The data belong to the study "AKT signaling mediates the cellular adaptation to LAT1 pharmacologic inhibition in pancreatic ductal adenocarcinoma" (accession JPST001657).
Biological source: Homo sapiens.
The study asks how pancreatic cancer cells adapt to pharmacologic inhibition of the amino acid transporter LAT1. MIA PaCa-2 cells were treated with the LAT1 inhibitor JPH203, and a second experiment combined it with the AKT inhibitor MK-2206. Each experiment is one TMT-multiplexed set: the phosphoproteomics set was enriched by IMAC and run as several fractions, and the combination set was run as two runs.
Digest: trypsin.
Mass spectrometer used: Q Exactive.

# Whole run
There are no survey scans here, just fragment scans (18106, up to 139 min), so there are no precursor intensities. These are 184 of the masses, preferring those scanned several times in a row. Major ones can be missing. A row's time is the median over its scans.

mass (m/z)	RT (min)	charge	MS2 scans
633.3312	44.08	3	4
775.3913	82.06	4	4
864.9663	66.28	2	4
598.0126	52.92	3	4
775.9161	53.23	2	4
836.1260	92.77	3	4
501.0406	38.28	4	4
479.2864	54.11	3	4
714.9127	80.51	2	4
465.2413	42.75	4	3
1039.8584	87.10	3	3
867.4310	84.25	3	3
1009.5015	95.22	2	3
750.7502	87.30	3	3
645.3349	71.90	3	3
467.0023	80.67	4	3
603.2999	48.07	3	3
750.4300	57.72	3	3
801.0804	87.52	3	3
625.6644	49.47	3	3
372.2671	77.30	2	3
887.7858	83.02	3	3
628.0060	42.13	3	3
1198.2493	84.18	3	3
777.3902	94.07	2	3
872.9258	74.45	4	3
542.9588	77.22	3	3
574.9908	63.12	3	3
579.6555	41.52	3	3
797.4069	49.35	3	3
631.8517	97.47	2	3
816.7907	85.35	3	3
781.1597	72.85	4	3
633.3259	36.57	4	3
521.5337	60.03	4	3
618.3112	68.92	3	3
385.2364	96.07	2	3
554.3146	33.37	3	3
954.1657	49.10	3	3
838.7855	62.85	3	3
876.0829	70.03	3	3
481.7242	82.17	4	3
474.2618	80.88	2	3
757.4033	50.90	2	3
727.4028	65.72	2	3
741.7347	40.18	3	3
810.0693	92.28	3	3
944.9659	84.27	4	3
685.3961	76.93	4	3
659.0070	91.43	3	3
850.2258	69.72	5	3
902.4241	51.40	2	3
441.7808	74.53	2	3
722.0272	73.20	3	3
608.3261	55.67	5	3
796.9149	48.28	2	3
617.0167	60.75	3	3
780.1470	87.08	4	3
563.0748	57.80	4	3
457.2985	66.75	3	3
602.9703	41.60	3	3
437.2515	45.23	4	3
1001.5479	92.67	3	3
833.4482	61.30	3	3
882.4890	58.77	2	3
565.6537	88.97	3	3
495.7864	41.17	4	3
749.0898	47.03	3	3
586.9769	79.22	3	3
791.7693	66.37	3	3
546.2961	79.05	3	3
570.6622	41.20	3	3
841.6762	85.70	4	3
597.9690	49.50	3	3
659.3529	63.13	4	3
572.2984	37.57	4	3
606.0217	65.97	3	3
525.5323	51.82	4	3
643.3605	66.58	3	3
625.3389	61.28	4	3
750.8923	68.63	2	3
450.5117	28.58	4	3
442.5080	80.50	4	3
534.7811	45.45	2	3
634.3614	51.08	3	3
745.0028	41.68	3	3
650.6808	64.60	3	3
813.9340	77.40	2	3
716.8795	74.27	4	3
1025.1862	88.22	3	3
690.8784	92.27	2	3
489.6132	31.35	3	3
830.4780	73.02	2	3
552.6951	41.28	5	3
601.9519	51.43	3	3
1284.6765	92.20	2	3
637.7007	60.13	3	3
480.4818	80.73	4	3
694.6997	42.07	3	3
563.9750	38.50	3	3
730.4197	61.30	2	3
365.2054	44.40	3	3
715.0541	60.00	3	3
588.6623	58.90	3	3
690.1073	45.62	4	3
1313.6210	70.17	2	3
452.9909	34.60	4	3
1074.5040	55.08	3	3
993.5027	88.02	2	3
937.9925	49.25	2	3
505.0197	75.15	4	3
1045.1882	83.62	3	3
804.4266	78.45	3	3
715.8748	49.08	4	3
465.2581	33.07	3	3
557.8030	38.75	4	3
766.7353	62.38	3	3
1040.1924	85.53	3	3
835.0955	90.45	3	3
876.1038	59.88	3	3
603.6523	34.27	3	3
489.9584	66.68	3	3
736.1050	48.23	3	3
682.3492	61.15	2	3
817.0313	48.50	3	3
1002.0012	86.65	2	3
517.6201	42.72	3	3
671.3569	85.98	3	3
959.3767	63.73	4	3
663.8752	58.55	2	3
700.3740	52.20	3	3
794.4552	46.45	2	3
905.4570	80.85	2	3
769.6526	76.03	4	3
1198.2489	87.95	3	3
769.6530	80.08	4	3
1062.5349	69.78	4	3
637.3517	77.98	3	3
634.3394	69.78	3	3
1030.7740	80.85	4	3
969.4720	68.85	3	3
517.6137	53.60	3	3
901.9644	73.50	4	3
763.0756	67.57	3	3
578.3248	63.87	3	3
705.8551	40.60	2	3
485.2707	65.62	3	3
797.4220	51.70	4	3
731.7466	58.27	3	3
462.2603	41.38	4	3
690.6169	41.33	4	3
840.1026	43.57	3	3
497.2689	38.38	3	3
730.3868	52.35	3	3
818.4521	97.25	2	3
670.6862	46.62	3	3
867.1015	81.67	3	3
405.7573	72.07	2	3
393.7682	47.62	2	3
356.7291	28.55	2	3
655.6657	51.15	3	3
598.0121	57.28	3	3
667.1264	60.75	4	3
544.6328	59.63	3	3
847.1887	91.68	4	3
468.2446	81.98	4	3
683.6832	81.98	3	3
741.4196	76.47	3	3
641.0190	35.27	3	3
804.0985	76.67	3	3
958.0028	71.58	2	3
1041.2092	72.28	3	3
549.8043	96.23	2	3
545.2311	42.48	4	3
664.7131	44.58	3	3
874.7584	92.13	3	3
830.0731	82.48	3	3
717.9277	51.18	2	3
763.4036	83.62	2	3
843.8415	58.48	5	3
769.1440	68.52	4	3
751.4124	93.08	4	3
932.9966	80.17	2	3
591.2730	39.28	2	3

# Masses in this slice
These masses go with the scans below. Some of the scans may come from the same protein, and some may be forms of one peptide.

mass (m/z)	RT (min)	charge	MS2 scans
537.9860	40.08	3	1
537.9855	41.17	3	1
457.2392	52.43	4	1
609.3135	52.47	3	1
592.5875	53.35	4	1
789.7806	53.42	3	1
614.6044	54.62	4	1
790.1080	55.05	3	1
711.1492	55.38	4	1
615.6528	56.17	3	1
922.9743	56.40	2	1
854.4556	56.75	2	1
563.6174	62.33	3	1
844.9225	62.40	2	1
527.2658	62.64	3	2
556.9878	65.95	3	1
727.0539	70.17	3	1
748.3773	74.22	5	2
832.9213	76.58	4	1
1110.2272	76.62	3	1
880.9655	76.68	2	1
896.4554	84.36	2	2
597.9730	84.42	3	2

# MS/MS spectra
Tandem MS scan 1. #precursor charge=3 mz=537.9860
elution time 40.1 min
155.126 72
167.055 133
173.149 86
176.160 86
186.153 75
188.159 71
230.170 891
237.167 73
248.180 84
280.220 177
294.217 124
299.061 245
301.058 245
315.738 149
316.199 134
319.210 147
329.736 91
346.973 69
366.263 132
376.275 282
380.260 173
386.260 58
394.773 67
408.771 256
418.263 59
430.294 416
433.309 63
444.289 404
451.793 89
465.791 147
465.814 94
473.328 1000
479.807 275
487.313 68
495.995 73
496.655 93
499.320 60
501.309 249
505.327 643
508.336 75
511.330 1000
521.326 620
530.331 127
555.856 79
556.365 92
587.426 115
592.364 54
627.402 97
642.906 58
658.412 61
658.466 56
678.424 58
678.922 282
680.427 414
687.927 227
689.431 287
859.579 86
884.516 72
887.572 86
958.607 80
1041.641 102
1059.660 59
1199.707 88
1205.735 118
Shortlist:
#1 (+229.16)-K(+229.16)ATGAAT(+79.97)PK(+229.16)	very strong
Annotation: 473.328 (y2+), 230.170 (whole tag), 505.327 (parent-H3PO4+++), 521.326 (b7-H3PO4++), 444.289 (b5++), 376.275 (y1+), 479.807 (b6++), 408.771 (b4++), 380.260 (b3++), 294.217 (b1++), 587.426 (b1+), 1041.641 (b7-H3PO4+), 627.402 (y4-H3PO4+), 556.365 (y3-H3PO4+), 329.736 (b2++), 859.579 (a5+), 887.572 (b5+), 958.607 (b6+), 237.167 (y2++), 658.466 (b2+)

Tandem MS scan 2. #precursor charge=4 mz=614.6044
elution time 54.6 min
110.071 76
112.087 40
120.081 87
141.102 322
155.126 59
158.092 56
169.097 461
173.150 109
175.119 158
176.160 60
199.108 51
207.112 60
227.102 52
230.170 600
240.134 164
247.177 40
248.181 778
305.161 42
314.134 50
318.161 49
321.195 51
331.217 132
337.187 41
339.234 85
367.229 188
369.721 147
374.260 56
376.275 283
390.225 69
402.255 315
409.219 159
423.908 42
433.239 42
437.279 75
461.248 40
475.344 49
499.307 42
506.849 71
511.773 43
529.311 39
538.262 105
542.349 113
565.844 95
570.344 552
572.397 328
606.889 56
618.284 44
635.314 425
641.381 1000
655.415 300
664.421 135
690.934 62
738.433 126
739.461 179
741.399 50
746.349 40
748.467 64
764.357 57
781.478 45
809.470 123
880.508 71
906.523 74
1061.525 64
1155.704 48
Shortlist:
#1 (+229.16)-TAPAAPAAPAPAEK(+229.16)T(+79.97)PVK(+229.16)	very strong
Annotation: 641.381 (b5+), 230.170 (whole tag), 570.344 (b4+), 572.397 (y3+), 402.255 (b2+), 655.415 (y8-H3PO4++), 376.275 (y1+), 739.461 (y10-H3PO4++), 240.134 (internal APA), 331.217 (b1+), 738.433 (b6+), 809.470 (b7+), 542.349 (a4+), 880.508 (b8+), 506.849 (y5-H3PO4++), 690.934 (y9-H3PO4++), 606.889 (y7-H3PO4++), 374.260 (a2+), 475.344 (y2+), 781.478 (a7+), 499.307 (b3+), 337.187 (internal PAAP)

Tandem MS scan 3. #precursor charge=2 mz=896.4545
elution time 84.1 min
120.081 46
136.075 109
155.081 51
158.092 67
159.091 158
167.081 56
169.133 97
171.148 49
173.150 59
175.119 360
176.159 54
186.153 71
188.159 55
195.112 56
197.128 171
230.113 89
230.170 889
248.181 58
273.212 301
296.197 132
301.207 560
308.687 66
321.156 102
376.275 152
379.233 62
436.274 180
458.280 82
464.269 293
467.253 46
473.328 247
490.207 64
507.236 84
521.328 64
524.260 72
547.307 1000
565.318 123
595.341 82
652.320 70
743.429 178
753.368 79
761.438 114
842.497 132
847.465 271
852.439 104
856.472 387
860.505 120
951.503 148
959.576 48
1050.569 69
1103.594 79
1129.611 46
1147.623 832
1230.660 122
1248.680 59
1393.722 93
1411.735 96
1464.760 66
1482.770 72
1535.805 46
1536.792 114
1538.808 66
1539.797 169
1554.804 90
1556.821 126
Shortlist:
#1 (+229.16)-AYT(+79.97)PVVVTQWYR	very strong
Annotation: 547.307 (b3-H3PO4+), 230.170 (whole tag), 1147.623 (y9+), 301.207 (b1+), 175.119 (y1+), 273.212 (a1+), 464.269 (b2+), 847.465 (parent-H3PO4++), 436.274 (a2+), 743.429 (b5-H3PO4+), 197.128 (internal PV), 159.091 (imm(W)), 951.503 (y7+), 296.197 (internal PVV), 842.497 (b6-H3PO4+), 1230.660 (y10-H3PO4+), 136.075 (imm(Y)), 852.439 (y6+), 321.156 (y2-NH3+), 169.133 (internal PV-CO), 1393.722 (y11-H3PO4+), 230.113 (internal TQ), 507.236 (y3-NH3+), 753.368 (y5+), 524.260 (y3+), 652.320 (y4+), 1050.569 (y8+), 158.092 (y1-NH3+), 467.253 (y7-H2O++), 1129.611 (y9-H2O+)

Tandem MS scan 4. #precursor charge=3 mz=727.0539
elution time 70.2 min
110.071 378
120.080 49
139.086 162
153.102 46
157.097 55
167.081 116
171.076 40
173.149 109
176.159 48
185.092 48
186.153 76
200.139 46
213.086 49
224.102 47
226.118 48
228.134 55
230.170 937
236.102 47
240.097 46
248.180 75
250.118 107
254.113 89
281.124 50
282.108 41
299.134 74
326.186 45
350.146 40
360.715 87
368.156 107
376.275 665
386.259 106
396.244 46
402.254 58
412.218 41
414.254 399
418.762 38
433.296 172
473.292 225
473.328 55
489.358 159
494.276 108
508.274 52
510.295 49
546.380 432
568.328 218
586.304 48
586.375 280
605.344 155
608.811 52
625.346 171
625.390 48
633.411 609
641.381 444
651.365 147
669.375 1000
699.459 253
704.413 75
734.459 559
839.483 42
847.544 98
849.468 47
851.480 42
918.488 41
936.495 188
Shortlist:
#1 (+229.16)-PSPGT(+79.97)PTSPSNLTSGLK(+229.16)	strong
#2 (+229.16)-TAAILHGGS(+79.97)PDFVGNGK(+229.16)	very weak
The fragments do not clearly separate these candidates.
Annotation (first sequence): 230.170 (whole tag), 376.275 (y1+), 633.411 (y4+), 734.459 (y5+), 546.380 (y3+), 414.254 (b2+), 568.328 (b4+), 936.495 (b8-H3PO4+), 489.358 (y2+), 651.365 (b5-H3PO4+), 386.259 (a2+), 847.544 (y6+), 299.134 (internal PSN), 281.124 (internal PSN-H2O), 849.468 (b7-H3PO4+), 396.244 (b2-H2O+), 412.218 (internal PSNL)

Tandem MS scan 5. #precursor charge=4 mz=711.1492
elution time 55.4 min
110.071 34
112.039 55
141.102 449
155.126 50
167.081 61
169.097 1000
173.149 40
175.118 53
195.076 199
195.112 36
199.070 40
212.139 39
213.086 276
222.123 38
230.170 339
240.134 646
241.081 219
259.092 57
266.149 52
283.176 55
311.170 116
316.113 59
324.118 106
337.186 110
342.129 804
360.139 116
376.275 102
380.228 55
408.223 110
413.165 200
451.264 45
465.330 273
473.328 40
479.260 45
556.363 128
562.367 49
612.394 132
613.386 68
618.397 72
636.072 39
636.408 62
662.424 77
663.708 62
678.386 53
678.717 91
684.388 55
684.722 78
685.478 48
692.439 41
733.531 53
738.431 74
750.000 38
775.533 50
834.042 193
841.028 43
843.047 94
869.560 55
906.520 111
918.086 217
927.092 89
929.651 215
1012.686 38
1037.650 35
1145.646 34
Shortlist:
#1 (+42.01)-SETAPAAPAAPAPAEK(+229.16)T(+79.97)PVK(+229.16)K(+229.16)	very strong
Annotation: 342.129 (b3-H2O+), 240.134 (internal APA), 230.170 (whole tag), 465.330 (y4++), 241.081 (b2-H2O+), 918.086 (y11-H3PO4++), 929.651 (y4+), 413.165 (b4-H2O+), 834.042 (y9-H3PO4++), 311.170 (internal APAA), 360.139 (b3+), 408.223 (internal PAAPA), 337.186 (internal PAAP), 376.275 (y1+), 259.092 (b2+), 869.560 (y10-H3PO4++), 733.531 (y2+), 266.149 (internal PAP), 685.478 (y6-H3PO4++), 479.260 (internal PAAPAA), 750.000 (y7-H3PO4++), 1012.686 (y5-H3PO4+), 1037.650 (y14-H3PO4++)

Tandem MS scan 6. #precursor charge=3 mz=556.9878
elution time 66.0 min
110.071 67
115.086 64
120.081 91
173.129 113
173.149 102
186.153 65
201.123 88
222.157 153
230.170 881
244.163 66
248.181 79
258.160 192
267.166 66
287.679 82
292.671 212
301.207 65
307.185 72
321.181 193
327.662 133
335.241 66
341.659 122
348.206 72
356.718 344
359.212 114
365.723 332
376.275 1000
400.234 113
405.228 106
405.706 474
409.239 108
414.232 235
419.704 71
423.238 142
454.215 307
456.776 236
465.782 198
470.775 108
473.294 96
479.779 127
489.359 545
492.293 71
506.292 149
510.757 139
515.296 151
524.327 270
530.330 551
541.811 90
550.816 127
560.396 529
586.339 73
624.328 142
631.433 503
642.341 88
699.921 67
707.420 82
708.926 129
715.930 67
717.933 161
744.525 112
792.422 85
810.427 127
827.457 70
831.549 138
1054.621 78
Shortlist:
#1 (+229.16)-ERS(+79.97)GVSLAALK(+229.16)	very strong
Annotation: 376.275 (y1+), 230.170 (whole tag), 489.359 (y2+), 560.396 (y3+), 631.433 (y4+), 454.215 (b6-H2O++), 524.327 (parent-H3PO4+++), 414.232 (b6-H3PO4++), 292.671 (b3-H3PO4++), 321.181 (b4-H3PO4++), 258.160 (b2++), 506.292 (b8-H3PO4++), 510.757 (b7-H2O++), 831.549 (y6+), 341.659 (b3++), 359.212 (b1+), 173.129 (internal SL-CO), 470.775 (b7-H3PO4++), 541.811 (b9-H3PO4++), 201.123 (internal SL), 419.704 (b5++), 827.457 (b6-H3PO4+)

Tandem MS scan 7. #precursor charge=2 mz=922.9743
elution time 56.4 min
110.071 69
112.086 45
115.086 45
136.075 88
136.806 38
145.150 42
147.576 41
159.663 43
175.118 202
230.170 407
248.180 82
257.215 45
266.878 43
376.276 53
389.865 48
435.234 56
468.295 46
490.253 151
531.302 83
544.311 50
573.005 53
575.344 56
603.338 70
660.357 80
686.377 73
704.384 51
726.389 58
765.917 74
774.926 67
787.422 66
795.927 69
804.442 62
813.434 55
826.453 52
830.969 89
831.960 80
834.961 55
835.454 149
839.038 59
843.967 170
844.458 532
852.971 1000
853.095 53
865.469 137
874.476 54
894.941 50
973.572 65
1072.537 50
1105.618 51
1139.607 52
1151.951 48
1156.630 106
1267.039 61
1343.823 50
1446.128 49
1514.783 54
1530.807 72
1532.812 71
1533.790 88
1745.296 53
Shortlist:
#1 (+229.16)-MEITIRNS(+79.97)PYRR	very strong
Annotation: 230.170 (whole tag), 175.118 (y1+), 490.253 (b2+), 1156.630 (b8-H3PO4+), 136.075 (imm(Y)), 660.357 (y5-H3PO4+), 686.377 (b4-H2O+), 603.338 (b3+), 973.572 (b6+), 575.344 (a3+), 704.384 (b4+), 544.311 (b7++), 112.086 (imm(R-NH3))

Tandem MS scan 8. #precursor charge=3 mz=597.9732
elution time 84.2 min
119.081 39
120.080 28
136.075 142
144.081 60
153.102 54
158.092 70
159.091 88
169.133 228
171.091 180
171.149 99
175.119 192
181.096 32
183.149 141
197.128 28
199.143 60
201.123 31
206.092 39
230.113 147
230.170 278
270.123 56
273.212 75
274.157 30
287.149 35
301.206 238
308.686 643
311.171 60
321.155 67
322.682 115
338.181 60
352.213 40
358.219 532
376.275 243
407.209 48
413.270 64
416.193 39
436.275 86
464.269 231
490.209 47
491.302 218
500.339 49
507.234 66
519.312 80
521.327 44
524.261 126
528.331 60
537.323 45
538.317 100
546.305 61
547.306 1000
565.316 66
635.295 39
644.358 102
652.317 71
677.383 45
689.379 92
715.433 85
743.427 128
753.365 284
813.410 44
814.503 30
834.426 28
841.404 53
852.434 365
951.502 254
The same neutral mass as scan 3, in a different charge state and at about the same time. Shared peaks include scan 3's b1+, b2+, y1+, y3+, y4+, y5+, y6+ and y7+.
Shortlist:
#1 (+229.16)-AYT(+79.97)PVVVTQWYR	very strong
Annotation: 547.306 (b3-H3PO4+), 852.434 (y6+), 753.365 (y5+), 230.170 (whole tag), 951.502 (y7+), 301.206 (b1+), 464.269 (b2+), 169.133 (internal PV-CO), 175.119 (y1+), 230.113 (internal TQ), 136.075 (imm(Y)), 743.427 (b5-H3PO4+), 524.261 (y3+), 644.358 (b4-H3PO4+), 171.149 (internal VV-CO), 159.091 (imm(W)), 436.275 (a2+), 273.212 (a1+), 652.317 (y4+), 158.092 (y1-NH3+), 321.155 (y2-NH3+), 507.234 (y3-NH3+), 565.316 (parent-H3PO4+++), 199.143 (internal VV), 338.181 (y2+), 841.404 (b5+), 813.410 (a5+), 416.193 (internal TQW), 635.295 (y4-NH3+), 201.123 (internal VT), 197.128 (internal PV), 834.426 (y6-H2O+)

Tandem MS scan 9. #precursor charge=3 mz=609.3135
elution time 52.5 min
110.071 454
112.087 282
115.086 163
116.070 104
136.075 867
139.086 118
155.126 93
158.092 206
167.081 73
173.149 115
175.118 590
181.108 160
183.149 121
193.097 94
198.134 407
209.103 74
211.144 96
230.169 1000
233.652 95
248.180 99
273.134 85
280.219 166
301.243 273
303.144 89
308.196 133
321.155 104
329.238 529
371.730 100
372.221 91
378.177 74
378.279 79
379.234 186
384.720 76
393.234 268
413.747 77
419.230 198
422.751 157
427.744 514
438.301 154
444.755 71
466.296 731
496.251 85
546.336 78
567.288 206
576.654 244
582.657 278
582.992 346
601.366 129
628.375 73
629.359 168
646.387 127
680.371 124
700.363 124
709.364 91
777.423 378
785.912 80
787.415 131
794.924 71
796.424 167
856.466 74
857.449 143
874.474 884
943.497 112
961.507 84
Shortlist:
#1 (+229.16)-VHYRS(+79.97)PPLATGYR	very strong
Annotation: 230.169 (whole tag), 874.474 (y8+), 136.075 (imm(Y)), 466.296 (b2+), 175.118 (y1+), 329.238 (b1+), 427.744 (b5-H3PO4++), 110.071 (imm(H)), 777.423 (y7+), 112.087 (imm(R-NH3)), 301.243 (a1+), 393.234 (b4++), 576.654 (parent-H3PO4+++), 158.092 (y1-NH3+), 567.288 (y5+), 379.234 (internal PPLA), 629.359 (b3+), 438.301 (a2+), 857.449 (y8-NH3+), 308.196 (internal PPL), 601.366 (a3+), 680.371 (y6+), 700.363 (y12-H3PO4++), 183.149 (internal PL-CO), 943.497 (y9-H3PO4+), 321.155 (y2-NH3+), 211.144 (internal PL), 233.652 (b2++), 496.251 (y4+), 384.720 (b4-NH3++), 856.466 (y8-H2O+), 378.177 (y3-NH3+)

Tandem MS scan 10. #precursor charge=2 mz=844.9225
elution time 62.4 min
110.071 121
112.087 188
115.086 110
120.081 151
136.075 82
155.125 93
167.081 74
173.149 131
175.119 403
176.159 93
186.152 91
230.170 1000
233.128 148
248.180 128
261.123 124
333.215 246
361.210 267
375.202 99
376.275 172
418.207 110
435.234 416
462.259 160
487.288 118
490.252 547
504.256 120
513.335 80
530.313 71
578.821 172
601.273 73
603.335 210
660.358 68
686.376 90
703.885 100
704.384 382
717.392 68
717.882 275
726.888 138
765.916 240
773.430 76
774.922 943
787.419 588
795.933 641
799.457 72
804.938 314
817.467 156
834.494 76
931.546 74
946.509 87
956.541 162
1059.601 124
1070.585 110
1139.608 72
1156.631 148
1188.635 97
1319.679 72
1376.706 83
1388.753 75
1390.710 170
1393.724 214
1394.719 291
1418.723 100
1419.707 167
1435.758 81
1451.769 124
Relative to scan 7, this peptide measures about 156.10 Da lighter. The peaks in common include that scan's b2+, b3+, b4+ and y1+. Shifted by that mass: scan 7's b6+ to 817.467 (b5+ here).
Shortlist:
#1 (+229.16)-MEITIRNS(+79.97)PYR	very strong
Annotation: 230.170 (whole tag), 795.933 (parent-H3PO4++), 490.252 (b2+), 435.234 (y3+), 175.119 (y1+), 704.384 (b4+), 361.210 (b1+), 333.215 (a1+), 603.335 (b3+), 112.087 (imm(R-NH3)), 578.821 (b8-H3PO4++), 956.541 (b6-NH3+), 462.259 (a2+), 817.467 (b5+), 1156.631 (b8-H3PO4+), 504.256 (y4-H3PO4+), 487.288 (b6++), 1070.585 (b7-NH3+), 418.207 (y3-NH3+), 686.376 (b4-H2O+), 136.075 (imm(Y)), 799.457 (b5-H2O+)

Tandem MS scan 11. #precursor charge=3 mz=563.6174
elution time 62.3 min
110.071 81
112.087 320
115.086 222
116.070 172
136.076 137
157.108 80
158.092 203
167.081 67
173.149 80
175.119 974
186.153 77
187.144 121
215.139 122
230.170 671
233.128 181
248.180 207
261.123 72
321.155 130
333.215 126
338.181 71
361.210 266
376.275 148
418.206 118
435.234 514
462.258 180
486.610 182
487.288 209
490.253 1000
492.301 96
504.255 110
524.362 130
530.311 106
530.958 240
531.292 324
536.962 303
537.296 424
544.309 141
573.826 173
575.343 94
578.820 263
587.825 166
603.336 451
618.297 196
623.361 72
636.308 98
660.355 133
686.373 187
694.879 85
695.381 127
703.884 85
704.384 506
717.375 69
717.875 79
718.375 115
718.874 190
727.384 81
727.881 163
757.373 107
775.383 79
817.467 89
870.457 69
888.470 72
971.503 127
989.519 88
The same neutral mass as scan 10, at another charge and at about the same time. Shared peaks include that scan's b1+, b2+, b3+, b4+, b5+, b6++, y1+ and y3+.
Shortlist:
#1 (+229.16)-MEITIRNS(+79.97)PYR	very strong
Annotation: 490.253 (b2+), 175.119 (y1+), 230.170 (whole tag), 435.234 (y3+), 704.384 (b4+), 603.336 (b3+), 531.292 (parent-H3PO4+++ M+1), 112.087 (imm(R-NH3)), 361.210 (b1+), 578.820 (b8-H3PO4++), 530.958 (parent-H3PO4+++), 487.288 (b6++), 158.092 (y1-NH3+), 618.297 (y5-H3PO4+), 686.373 (b4-H2O+), 233.128 (internal PY-CO), 462.258 (a2+), 544.309 (b7++), 136.076 (imm(Y)), 321.155 (y2-NH3+), 333.215 (a1+), 215.139 (internal IT), 187.144 (internal IT-CO), 418.206 (y3-NH3+), 504.255 (y4-H3PO4+), 575.343 (a3+), 817.467 (b5+), 157.108 (y1-H2O+), 261.123 (internal PY), 338.181 (y2+)

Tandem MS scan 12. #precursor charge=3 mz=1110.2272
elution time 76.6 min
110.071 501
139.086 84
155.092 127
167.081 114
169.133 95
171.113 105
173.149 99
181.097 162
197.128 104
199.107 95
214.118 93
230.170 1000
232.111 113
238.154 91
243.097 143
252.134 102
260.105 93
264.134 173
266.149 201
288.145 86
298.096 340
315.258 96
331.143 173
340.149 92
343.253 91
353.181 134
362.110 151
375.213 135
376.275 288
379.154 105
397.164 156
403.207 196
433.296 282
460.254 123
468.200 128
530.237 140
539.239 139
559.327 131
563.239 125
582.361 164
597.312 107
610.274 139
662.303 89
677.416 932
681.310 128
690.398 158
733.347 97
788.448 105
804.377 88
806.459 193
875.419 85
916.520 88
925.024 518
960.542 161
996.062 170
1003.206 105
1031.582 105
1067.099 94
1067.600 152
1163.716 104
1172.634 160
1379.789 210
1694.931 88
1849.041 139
Shortlist:
#1 (+42.01)-AEPPS(+79.97)PVHC(+57.02)VAAAAPTATVSEK(+229.16)EPFGK(+229.16)	very strong
Annotation: 230.170 (whole tag), 677.416 (y4+), 925.024 (y13++), 110.071 (imm(H)), 298.096 (internal HC(+57.02)), 376.275 (y1+), 433.296 (y2+), 1379.789 (y8+), 806.459 (y5+), 331.143 (internal C(+57.02)VA), 996.062 (y15++), 582.361 (y6++), 181.097 (internal PT-H2O), 960.542 (y14++), 690.398 (y8++), 397.164 (internal VHC(+57.02)), 1067.600 (y17++ M+1), 362.110 (internal PPS(+79.97)), 243.097 (b2+), 1849.041 (y13+), 468.200 (internal HC(+57.02)VA), 232.111 (internal C(+57.02)V-CO), 788.448 (y5-H2O+), 1031.582 (y16++), 171.113 (internal VA), 1163.716 (y6+), 197.128 (internal PV), 169.133 (internal PV-CO), 199.107 (internal PT), 1067.099 (y17++), 260.105 (internal C(+57.02)V), 214.118 (internal AAA), 340.149 (b3+)

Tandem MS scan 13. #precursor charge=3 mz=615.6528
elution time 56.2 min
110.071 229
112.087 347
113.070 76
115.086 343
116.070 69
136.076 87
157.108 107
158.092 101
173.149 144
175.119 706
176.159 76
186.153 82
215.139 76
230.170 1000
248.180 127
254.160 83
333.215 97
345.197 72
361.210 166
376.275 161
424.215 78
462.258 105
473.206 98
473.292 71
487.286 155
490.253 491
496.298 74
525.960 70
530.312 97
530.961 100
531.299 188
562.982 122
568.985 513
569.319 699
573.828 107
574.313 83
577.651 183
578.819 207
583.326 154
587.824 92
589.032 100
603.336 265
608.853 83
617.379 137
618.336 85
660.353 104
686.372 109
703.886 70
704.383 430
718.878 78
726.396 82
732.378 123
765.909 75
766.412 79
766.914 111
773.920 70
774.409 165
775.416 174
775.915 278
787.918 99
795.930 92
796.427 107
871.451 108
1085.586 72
Same neutral mass as scan 7, at another charge and at about the same time. Shared peaks include that scan's b2+, b3+, b4+ and y1+.
Shortlist:
#1 (+229.16)-MEITIRNS(+79.97)PYRR	very strong
Annotation: 230.170 (whole tag), 175.119 (y1+), 490.253 (b2+), 704.383 (b4+), 112.087 (imm(R-NH3)), 603.336 (b3+), 578.819 (b8-H3PO4++), 361.210 (b1+), 487.286 (b6++), 686.372 (b4-H2O+), 157.108 (y1-H2O+), 462.258 (a2+), 660.353 (y5-H3PO4+), 158.092 (y1-NH3+), 333.215 (a1+), 136.076 (imm(Y)), 574.313 (y4-NH3+)

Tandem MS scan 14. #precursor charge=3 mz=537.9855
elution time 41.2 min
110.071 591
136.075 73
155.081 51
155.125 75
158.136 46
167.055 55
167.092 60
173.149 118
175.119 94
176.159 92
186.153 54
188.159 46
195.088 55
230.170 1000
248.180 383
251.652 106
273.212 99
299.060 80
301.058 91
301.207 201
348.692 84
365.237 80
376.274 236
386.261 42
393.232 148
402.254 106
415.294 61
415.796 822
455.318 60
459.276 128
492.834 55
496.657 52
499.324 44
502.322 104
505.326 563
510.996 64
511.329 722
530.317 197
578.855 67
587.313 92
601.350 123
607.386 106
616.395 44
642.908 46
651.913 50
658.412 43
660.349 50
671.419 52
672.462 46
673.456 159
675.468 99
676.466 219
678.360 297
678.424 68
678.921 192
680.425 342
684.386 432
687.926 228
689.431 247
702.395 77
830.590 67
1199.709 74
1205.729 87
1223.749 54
Shortlist:
#1 (+229.16)-ATGAAT(+79.97)PK(+229.16)K(+229.16)	very strong
Annotation: 230.170 (whole tag), 415.796 (y3++), 505.326 (parent-H3PO4+++), 684.386 (b6-H3PO4+), 376.274 (y1+), 301.207 (b1+), 530.317 (b4+), 459.276 (b3+), 601.350 (b5+), 607.386 (y8-H3PO4++), 402.254 (b2+), 273.212 (a1+), 830.590 (y3+), 492.834 (y5-H3PO4++)

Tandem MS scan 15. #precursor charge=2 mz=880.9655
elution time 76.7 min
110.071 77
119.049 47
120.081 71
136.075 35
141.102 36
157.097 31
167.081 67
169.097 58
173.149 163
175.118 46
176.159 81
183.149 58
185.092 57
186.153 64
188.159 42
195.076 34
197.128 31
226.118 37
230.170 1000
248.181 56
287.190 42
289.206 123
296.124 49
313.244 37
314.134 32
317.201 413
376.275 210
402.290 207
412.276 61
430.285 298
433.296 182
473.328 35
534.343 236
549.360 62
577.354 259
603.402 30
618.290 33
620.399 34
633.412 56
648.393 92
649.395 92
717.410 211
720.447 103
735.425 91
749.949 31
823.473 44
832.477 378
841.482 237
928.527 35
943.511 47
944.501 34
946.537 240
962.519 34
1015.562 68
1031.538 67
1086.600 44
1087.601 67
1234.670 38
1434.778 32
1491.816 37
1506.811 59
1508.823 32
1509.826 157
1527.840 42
Shortlist:
#1 (+229.16)-SIFAS(+79.97)PESVTGK(+229.16)	very strong
Annotation: 230.170 (whole tag), 317.201 (b1+), 430.285 (b2+), 577.354 (b3+), 946.537 (y7+), 534.343 (y3+), 717.410 (b5-H3PO4+), 376.275 (y1+), 402.290 (a2+), 433.296 (y2+), 289.206 (a1+), 720.447 (y5+), 648.393 (b4+), 120.081 (imm(F)), 1015.562 (y8-H3PO4+), 549.360 (a3+), 412.276 (b2-H2O+), 633.412 (y4+), 296.124 (internal PES-H2O), 943.511 (b7-H3PO4+), 1086.600 (y9-H3PO4+), 928.527 (y7-H2O+), 620.399 (a4+), 314.134 (internal PES)

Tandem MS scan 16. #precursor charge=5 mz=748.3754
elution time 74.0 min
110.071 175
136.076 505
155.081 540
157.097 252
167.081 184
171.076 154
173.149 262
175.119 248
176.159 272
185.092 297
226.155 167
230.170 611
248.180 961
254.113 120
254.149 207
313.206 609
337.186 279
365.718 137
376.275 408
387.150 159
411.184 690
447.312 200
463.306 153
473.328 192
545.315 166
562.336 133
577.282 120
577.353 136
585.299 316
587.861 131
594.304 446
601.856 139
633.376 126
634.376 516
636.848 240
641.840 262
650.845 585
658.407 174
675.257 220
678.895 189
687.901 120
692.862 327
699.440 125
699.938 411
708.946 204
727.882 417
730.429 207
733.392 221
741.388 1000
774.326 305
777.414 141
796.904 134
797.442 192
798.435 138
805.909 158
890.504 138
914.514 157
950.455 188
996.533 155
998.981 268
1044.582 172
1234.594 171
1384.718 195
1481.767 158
Shortlist: unidentified

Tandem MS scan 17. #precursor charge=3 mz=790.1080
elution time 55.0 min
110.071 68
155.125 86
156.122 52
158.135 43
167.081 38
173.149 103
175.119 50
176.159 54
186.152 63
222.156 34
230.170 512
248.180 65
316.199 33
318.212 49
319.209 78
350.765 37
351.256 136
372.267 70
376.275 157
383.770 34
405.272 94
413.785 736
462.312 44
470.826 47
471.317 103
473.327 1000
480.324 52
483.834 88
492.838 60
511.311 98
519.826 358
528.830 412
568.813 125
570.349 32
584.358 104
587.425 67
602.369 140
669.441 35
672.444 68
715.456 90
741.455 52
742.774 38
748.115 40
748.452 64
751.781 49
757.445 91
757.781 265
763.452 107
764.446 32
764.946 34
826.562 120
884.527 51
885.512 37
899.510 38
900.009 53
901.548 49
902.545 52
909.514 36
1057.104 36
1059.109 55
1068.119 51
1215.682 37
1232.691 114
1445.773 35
Shortlist:
#1 (+229.16)-K(+229.16)RT(+79.97)PN(+0.98)ETTSVLEPK(+229.16)	strong
Annotation: 473.327 (y2+), 413.785 (b3-H3PO4++), 230.170 (whole tag), 519.826 (b5-H3PO4++), 376.275 (y1+), 602.369 (y3+), 568.813 (b5++), 826.562 (b3-H3PO4+), 1232.691 (y9+), 584.358 (y3-H2O+), 757.445 (parent-H3PO4+++), 715.456 (y4+), 372.267 (b2++), 587.425 (b1+), 900.009 (b12-H3PO4++ M+1), 902.545 (y6+ M+1), 884.527 (y6-NH3+), 901.548 (y6+), 462.312 (b4-H3PO4++), 899.510 (b12-H3PO4++)

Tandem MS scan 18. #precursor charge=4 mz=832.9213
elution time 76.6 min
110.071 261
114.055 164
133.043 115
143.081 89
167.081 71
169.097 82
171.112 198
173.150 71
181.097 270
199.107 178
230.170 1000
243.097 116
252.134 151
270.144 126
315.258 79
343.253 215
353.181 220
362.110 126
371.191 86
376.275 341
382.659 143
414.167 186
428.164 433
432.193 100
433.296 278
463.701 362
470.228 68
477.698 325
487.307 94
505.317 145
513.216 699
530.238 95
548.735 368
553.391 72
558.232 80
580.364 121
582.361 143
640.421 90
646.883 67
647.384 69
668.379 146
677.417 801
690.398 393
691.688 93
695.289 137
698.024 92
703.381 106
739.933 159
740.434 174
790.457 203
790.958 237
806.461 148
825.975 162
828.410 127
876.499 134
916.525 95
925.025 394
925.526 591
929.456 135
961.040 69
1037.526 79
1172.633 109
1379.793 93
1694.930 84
Same neutral mass as scan 12, in a different charge state and at about the same time. Shared peaks include scan 12's y1+, y2+, y4+, y5+, y6++, y8+, y8++ and y13++.
Shortlist:
#1 (+42.01)-AEPPS(+79.97)PVHC(+57.02)VAAAAPTATVSEK(+229.16)EPFGK(+229.16)	very strong
Annotation: 230.170 (whole tag), 677.417 (y4+), 925.526 (y13++ M+1), 925.025 (y13++), 690.398 (y8++), 376.275 (y1+), 433.296 (y2+), 110.071 (imm(H)), 790.958 (y10++ M+1), 790.457 (y10++), 740.434 (y9++ M+1), 114.055 (b1+), 825.975 (y11++), 739.933 (y9++), 252.134 (internal APT-H2O), 806.461 (y5+), 582.361 (y6++), 695.289 (internal PPS(+79.97)PVH), 876.499 (y12++), 828.410 (parent-H2O++++), 270.144 (internal APT), 362.110 (internal PPS(+79.97)), 580.364 (y3+), 243.097 (b2+), 133.043 (imm(C(cam))), 703.381 (internal SEK(+229.16)E), 1379.793 (y8+), 371.191 (internal PTAT), 558.232 (internal PPS(+79.97)PV), 647.384 (y7++ M+1), 646.883 (y7++)

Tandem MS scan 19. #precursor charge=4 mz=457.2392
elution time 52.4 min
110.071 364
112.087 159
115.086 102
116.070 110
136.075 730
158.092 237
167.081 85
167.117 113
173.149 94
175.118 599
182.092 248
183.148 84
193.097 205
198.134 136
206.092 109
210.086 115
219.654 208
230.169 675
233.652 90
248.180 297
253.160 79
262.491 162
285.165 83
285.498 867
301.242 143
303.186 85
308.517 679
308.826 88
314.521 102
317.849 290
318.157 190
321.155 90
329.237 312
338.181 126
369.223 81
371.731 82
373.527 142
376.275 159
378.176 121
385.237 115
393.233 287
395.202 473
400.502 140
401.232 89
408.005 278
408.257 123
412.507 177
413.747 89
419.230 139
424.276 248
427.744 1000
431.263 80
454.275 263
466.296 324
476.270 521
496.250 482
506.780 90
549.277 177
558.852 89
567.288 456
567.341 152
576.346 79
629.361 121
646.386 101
Same neutral mass as scan 9, in a different charge state and at about the same time. Recurring here: that scan's b1+, b2+, b2++, b3+, b4++, y1+, y4+ and y5+.
Shortlist:
#1 (+229.16)-VHYRS(+79.97)PPLATGYR	very strong
Annotation: 427.744 (b5-H3PO4++), 136.075 (imm(Y)), 230.169 (whole tag), 175.118 (y1+), 476.270 (b6-H3PO4++), 496.250 (y4+), 395.202 (y3+), 567.288 (y5+), 110.071 (imm(H)), 466.296 (b2+), 329.237 (b1+), 393.233 (b4++), 158.092 (y1-NH3+), 318.157 (b5+++), 549.277 (y5-H2O+), 262.491 (b4+++), 112.087 (imm(R-NH3)), 301.242 (a1+), 338.181 (y2+), 378.176 (y3-NH3+), 629.361 (b3+), 321.155 (y2-NH3+), 233.652 (b2++)

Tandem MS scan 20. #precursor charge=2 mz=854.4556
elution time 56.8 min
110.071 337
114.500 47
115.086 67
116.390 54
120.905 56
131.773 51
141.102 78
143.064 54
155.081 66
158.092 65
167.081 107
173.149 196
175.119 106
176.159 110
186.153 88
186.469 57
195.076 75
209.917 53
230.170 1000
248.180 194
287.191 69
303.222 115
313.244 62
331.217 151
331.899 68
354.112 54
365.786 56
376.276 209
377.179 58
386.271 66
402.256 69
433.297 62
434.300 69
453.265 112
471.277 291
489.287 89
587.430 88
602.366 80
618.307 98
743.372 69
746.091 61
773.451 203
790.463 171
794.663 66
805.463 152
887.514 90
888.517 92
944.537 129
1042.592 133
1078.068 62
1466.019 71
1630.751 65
Shortlist: not identified

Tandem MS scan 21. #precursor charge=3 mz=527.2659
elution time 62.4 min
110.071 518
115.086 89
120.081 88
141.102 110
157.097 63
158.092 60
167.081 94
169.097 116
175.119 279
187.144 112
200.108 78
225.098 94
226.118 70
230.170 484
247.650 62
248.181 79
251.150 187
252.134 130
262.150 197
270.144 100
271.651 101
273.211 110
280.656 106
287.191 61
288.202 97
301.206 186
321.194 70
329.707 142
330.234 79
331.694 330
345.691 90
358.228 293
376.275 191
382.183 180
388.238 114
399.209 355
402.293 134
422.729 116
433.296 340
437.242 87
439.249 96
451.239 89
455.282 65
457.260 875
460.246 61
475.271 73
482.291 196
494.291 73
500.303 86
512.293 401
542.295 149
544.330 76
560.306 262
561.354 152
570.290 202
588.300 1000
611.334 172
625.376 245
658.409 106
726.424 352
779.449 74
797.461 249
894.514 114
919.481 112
Shortlist:
#1 (+229.16)-ASS(+79.97)MPATLLHSR	very strong
Annotation: 588.300 (b4-H3PO4+), 457.260 (b3-H3PO4+), 110.071 (imm(H)), 230.170 (whole tag), 512.293 (y4+), 399.209 (y3+), 726.424 (y6+), 175.119 (y1+), 797.461 (y7+), 625.376 (y5+), 262.150 (y2+), 251.150 (internal LH), 301.206 (b1+), 382.183 (y3-NH3+), 252.134 (internal PAT-H2O), 169.097 (internal PA), 388.238 (b2+), 894.514 (y8+), 141.102 (internal PA-CO), 273.211 (a1+), 270.144 (internal PAT), 439.249 (y8-NH3++), 225.098 (internal HS), 200.108 (y3++), 779.449 (y7-H2O+), 158.092 (y1-NH3+)

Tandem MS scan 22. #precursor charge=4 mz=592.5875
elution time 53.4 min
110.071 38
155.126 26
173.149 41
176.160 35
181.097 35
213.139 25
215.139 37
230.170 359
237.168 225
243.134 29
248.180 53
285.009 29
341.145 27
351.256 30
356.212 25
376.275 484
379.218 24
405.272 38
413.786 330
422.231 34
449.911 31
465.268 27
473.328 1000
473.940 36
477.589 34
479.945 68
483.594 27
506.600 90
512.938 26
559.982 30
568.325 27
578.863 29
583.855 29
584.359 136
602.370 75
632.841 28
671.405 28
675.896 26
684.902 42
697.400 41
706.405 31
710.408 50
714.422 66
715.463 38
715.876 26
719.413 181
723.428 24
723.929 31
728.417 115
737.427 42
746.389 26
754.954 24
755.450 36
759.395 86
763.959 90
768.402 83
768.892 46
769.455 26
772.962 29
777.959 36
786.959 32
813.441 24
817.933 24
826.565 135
Against scan 17, the neutral mass is about 0.98 Da lighter. The peaks in common include that scan's y1+, y2+ and y3+. Shifted by that mass, divided by the ion's charge: that scan's b5++ to 568.325.
Shortlist:
#1 (+229.16)-K(+229.16)RT(+79.97)PNETTSVLEPK(+229.16)	very strong
Annotation: 473.328 (y2+), 376.275 (y1+), 230.170 (whole tag), 413.786 (b3-H3PO4++), 237.168 (y2++), 584.359 (y3-H2O+), 826.565 (b3-H3PO4+), 728.417 (b9-H3PO4++), 768.402 (b9-H2O++), 602.370 (y3+), 768.892 (b9-NH3++), 684.902 (b8-H3PO4++), 215.139 (internal LE-CO), 777.959 (b10-H3PO4++), 422.231 (b6+++), 243.134 (internal LE), 583.855 (b6-H3PO4++), 632.841 (b6++), 341.145 (internal PNE), 568.325 (b5++), 817.933 (b10-H2O++), 379.218 (b5+++)

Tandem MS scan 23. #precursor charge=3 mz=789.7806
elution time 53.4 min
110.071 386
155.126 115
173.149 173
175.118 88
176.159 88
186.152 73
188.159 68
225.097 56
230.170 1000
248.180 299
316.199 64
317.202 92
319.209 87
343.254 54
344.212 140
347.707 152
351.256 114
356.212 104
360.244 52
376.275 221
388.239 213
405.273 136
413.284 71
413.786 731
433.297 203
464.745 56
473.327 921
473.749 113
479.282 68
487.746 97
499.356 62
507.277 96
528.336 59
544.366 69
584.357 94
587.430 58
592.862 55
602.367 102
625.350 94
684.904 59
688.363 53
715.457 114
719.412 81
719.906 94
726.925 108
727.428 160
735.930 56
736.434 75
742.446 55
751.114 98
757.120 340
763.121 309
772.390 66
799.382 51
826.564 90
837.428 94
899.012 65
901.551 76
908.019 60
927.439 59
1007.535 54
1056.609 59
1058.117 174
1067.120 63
Shortlist:
#1 (+229.16)-K(+229.16)RTPNETT(+79.97)SVLEPK(+229.16)	weak
#2 (+229.16)-K(+229.16)RT(+79.97)PNETTSVLEPK(+229.16)	very weak
#3 (+229.16)-K(+229.16)RTPNET(+79.97)TSVLEPK(+229.16)	very weak
These differ only in where the modification sits.
Annotation (first sequence): 230.170 (whole tag), 473.327 (y2+), 413.786 (b3-H2O++), 757.120 (parent-H3PO4+++), 376.275 (y1+), 715.457 (y4+), 602.367 (y3+), 584.357 (y3-H2O+), 826.564 (b3-H2O+), 901.551 (y6+), 899.012 (b12-H3PO4++), 528.336 (b5++), 684.904 (b8-H3PO4++), 587.430 (b1+), 592.862 (b6++)

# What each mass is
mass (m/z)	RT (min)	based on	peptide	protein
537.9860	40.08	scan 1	(+229.16)-K(+229.16)ATGAAT(+79.97)PK(+229.16)	H1-4
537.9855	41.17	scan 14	(+229.16)-ATGAAT(+79.97)PK(+229.16)K(+229.16)	H1-4
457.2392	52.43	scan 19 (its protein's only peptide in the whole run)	(+229.16)-VHYRS(+79.97)PPLATGYR	RBM23 (rests on one peptide)
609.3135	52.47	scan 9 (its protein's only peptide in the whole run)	(+229.16)-VHYRS(+79.97)PPLATGYR	RBM23 (rests on one peptide)
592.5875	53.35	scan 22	(+229.16)-K(+229.16)RT(+79.97)PNETTSVLEPK(+229.16)	PNISR
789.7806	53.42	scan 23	(+229.16)-K(+229.16)RTPNETT(+79.97)SVLEPK(+229.16) (site uncertain)	PNISR
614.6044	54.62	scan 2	(+229.16)-TAPAAPAAPAPAEK(+229.16)T(+79.97)PVK(+229.16)	H1-4
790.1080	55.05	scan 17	(+229.16)-K(+229.16)RT(+79.97)PN(+0.98)ETTSVLEPK(+229.16)	PNISR
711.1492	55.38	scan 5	(+42.01)-SETAPAAPAAPAPAEK(+229.16)T(+79.97)PVK(+229.16)K(+229.16)	H1-4
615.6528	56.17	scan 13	(+229.16)-MEITIRNS(+79.97)PYRR	CDK11A (or a close relative)
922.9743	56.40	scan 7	(+229.16)-MEITIRNS(+79.97)PYRR	CDK11A (or a close relative)
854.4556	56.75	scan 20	not assigned	-
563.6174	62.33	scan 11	(+229.16)-MEITIRNS(+79.97)PYR	CDK11A (or a close relative)
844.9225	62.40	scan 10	(+229.16)-MEITIRNS(+79.97)PYR	CDK11A (or a close relative)
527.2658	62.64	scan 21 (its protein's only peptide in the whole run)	(+229.16)-ASS(+79.97)MPATLLHSR	KANK4 (rests on one peptide)
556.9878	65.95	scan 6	(+229.16)-ERS(+79.97)GVSLAALK(+229.16)	H1-4 (or a close relative)
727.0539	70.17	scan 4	(+229.16)-PSPGT(+79.97)PTSPSNLTSGLK(+229.16)	-
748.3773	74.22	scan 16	not assigned	-
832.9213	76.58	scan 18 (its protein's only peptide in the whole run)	(+42.01)-AEPPS(+79.97)PVHC(+57.02)VAAAAPTATVSEK(+229.16)EPFGK(+229.16)	RSBN1L (rests on one peptide)
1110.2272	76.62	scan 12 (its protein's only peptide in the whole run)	(+42.01)-AEPPS(+79.97)PVHC(+57.02)VAAAAPTATVSEK(+229.16)EPFGK(+229.16)	RSBN1L (rests on one peptide)
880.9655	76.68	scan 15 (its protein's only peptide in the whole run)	(+229.16)-SIFAS(+79.97)PESVTGK(+229.16)	SMNDC1 (rests on one peptide)
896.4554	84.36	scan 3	(+229.16)-AYT(+79.97)PVVVTQWYR	CDK11A
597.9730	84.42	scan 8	(+229.16)-AYT(+79.97)PVVVTQWYR	CDK11A

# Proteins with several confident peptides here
- Scans 1, 2, 5, 6 and 14: 5 peptides of Histone H1.4 (H1-4, P10412). These scans cover residues 2-22, 53-63 and 140-149 of its 219 residues. 1 of the peptides could also come from a close relative.
- Scans 3, 7, 8, 10, 11 and 13: 3 peptides of Cyclin-dependent kinase 11A (CDK11A, Q9UQ88). These scans cover residues 58-69 and 581-592 of its 783 residues. 2 of the peptides could also come from a close relative.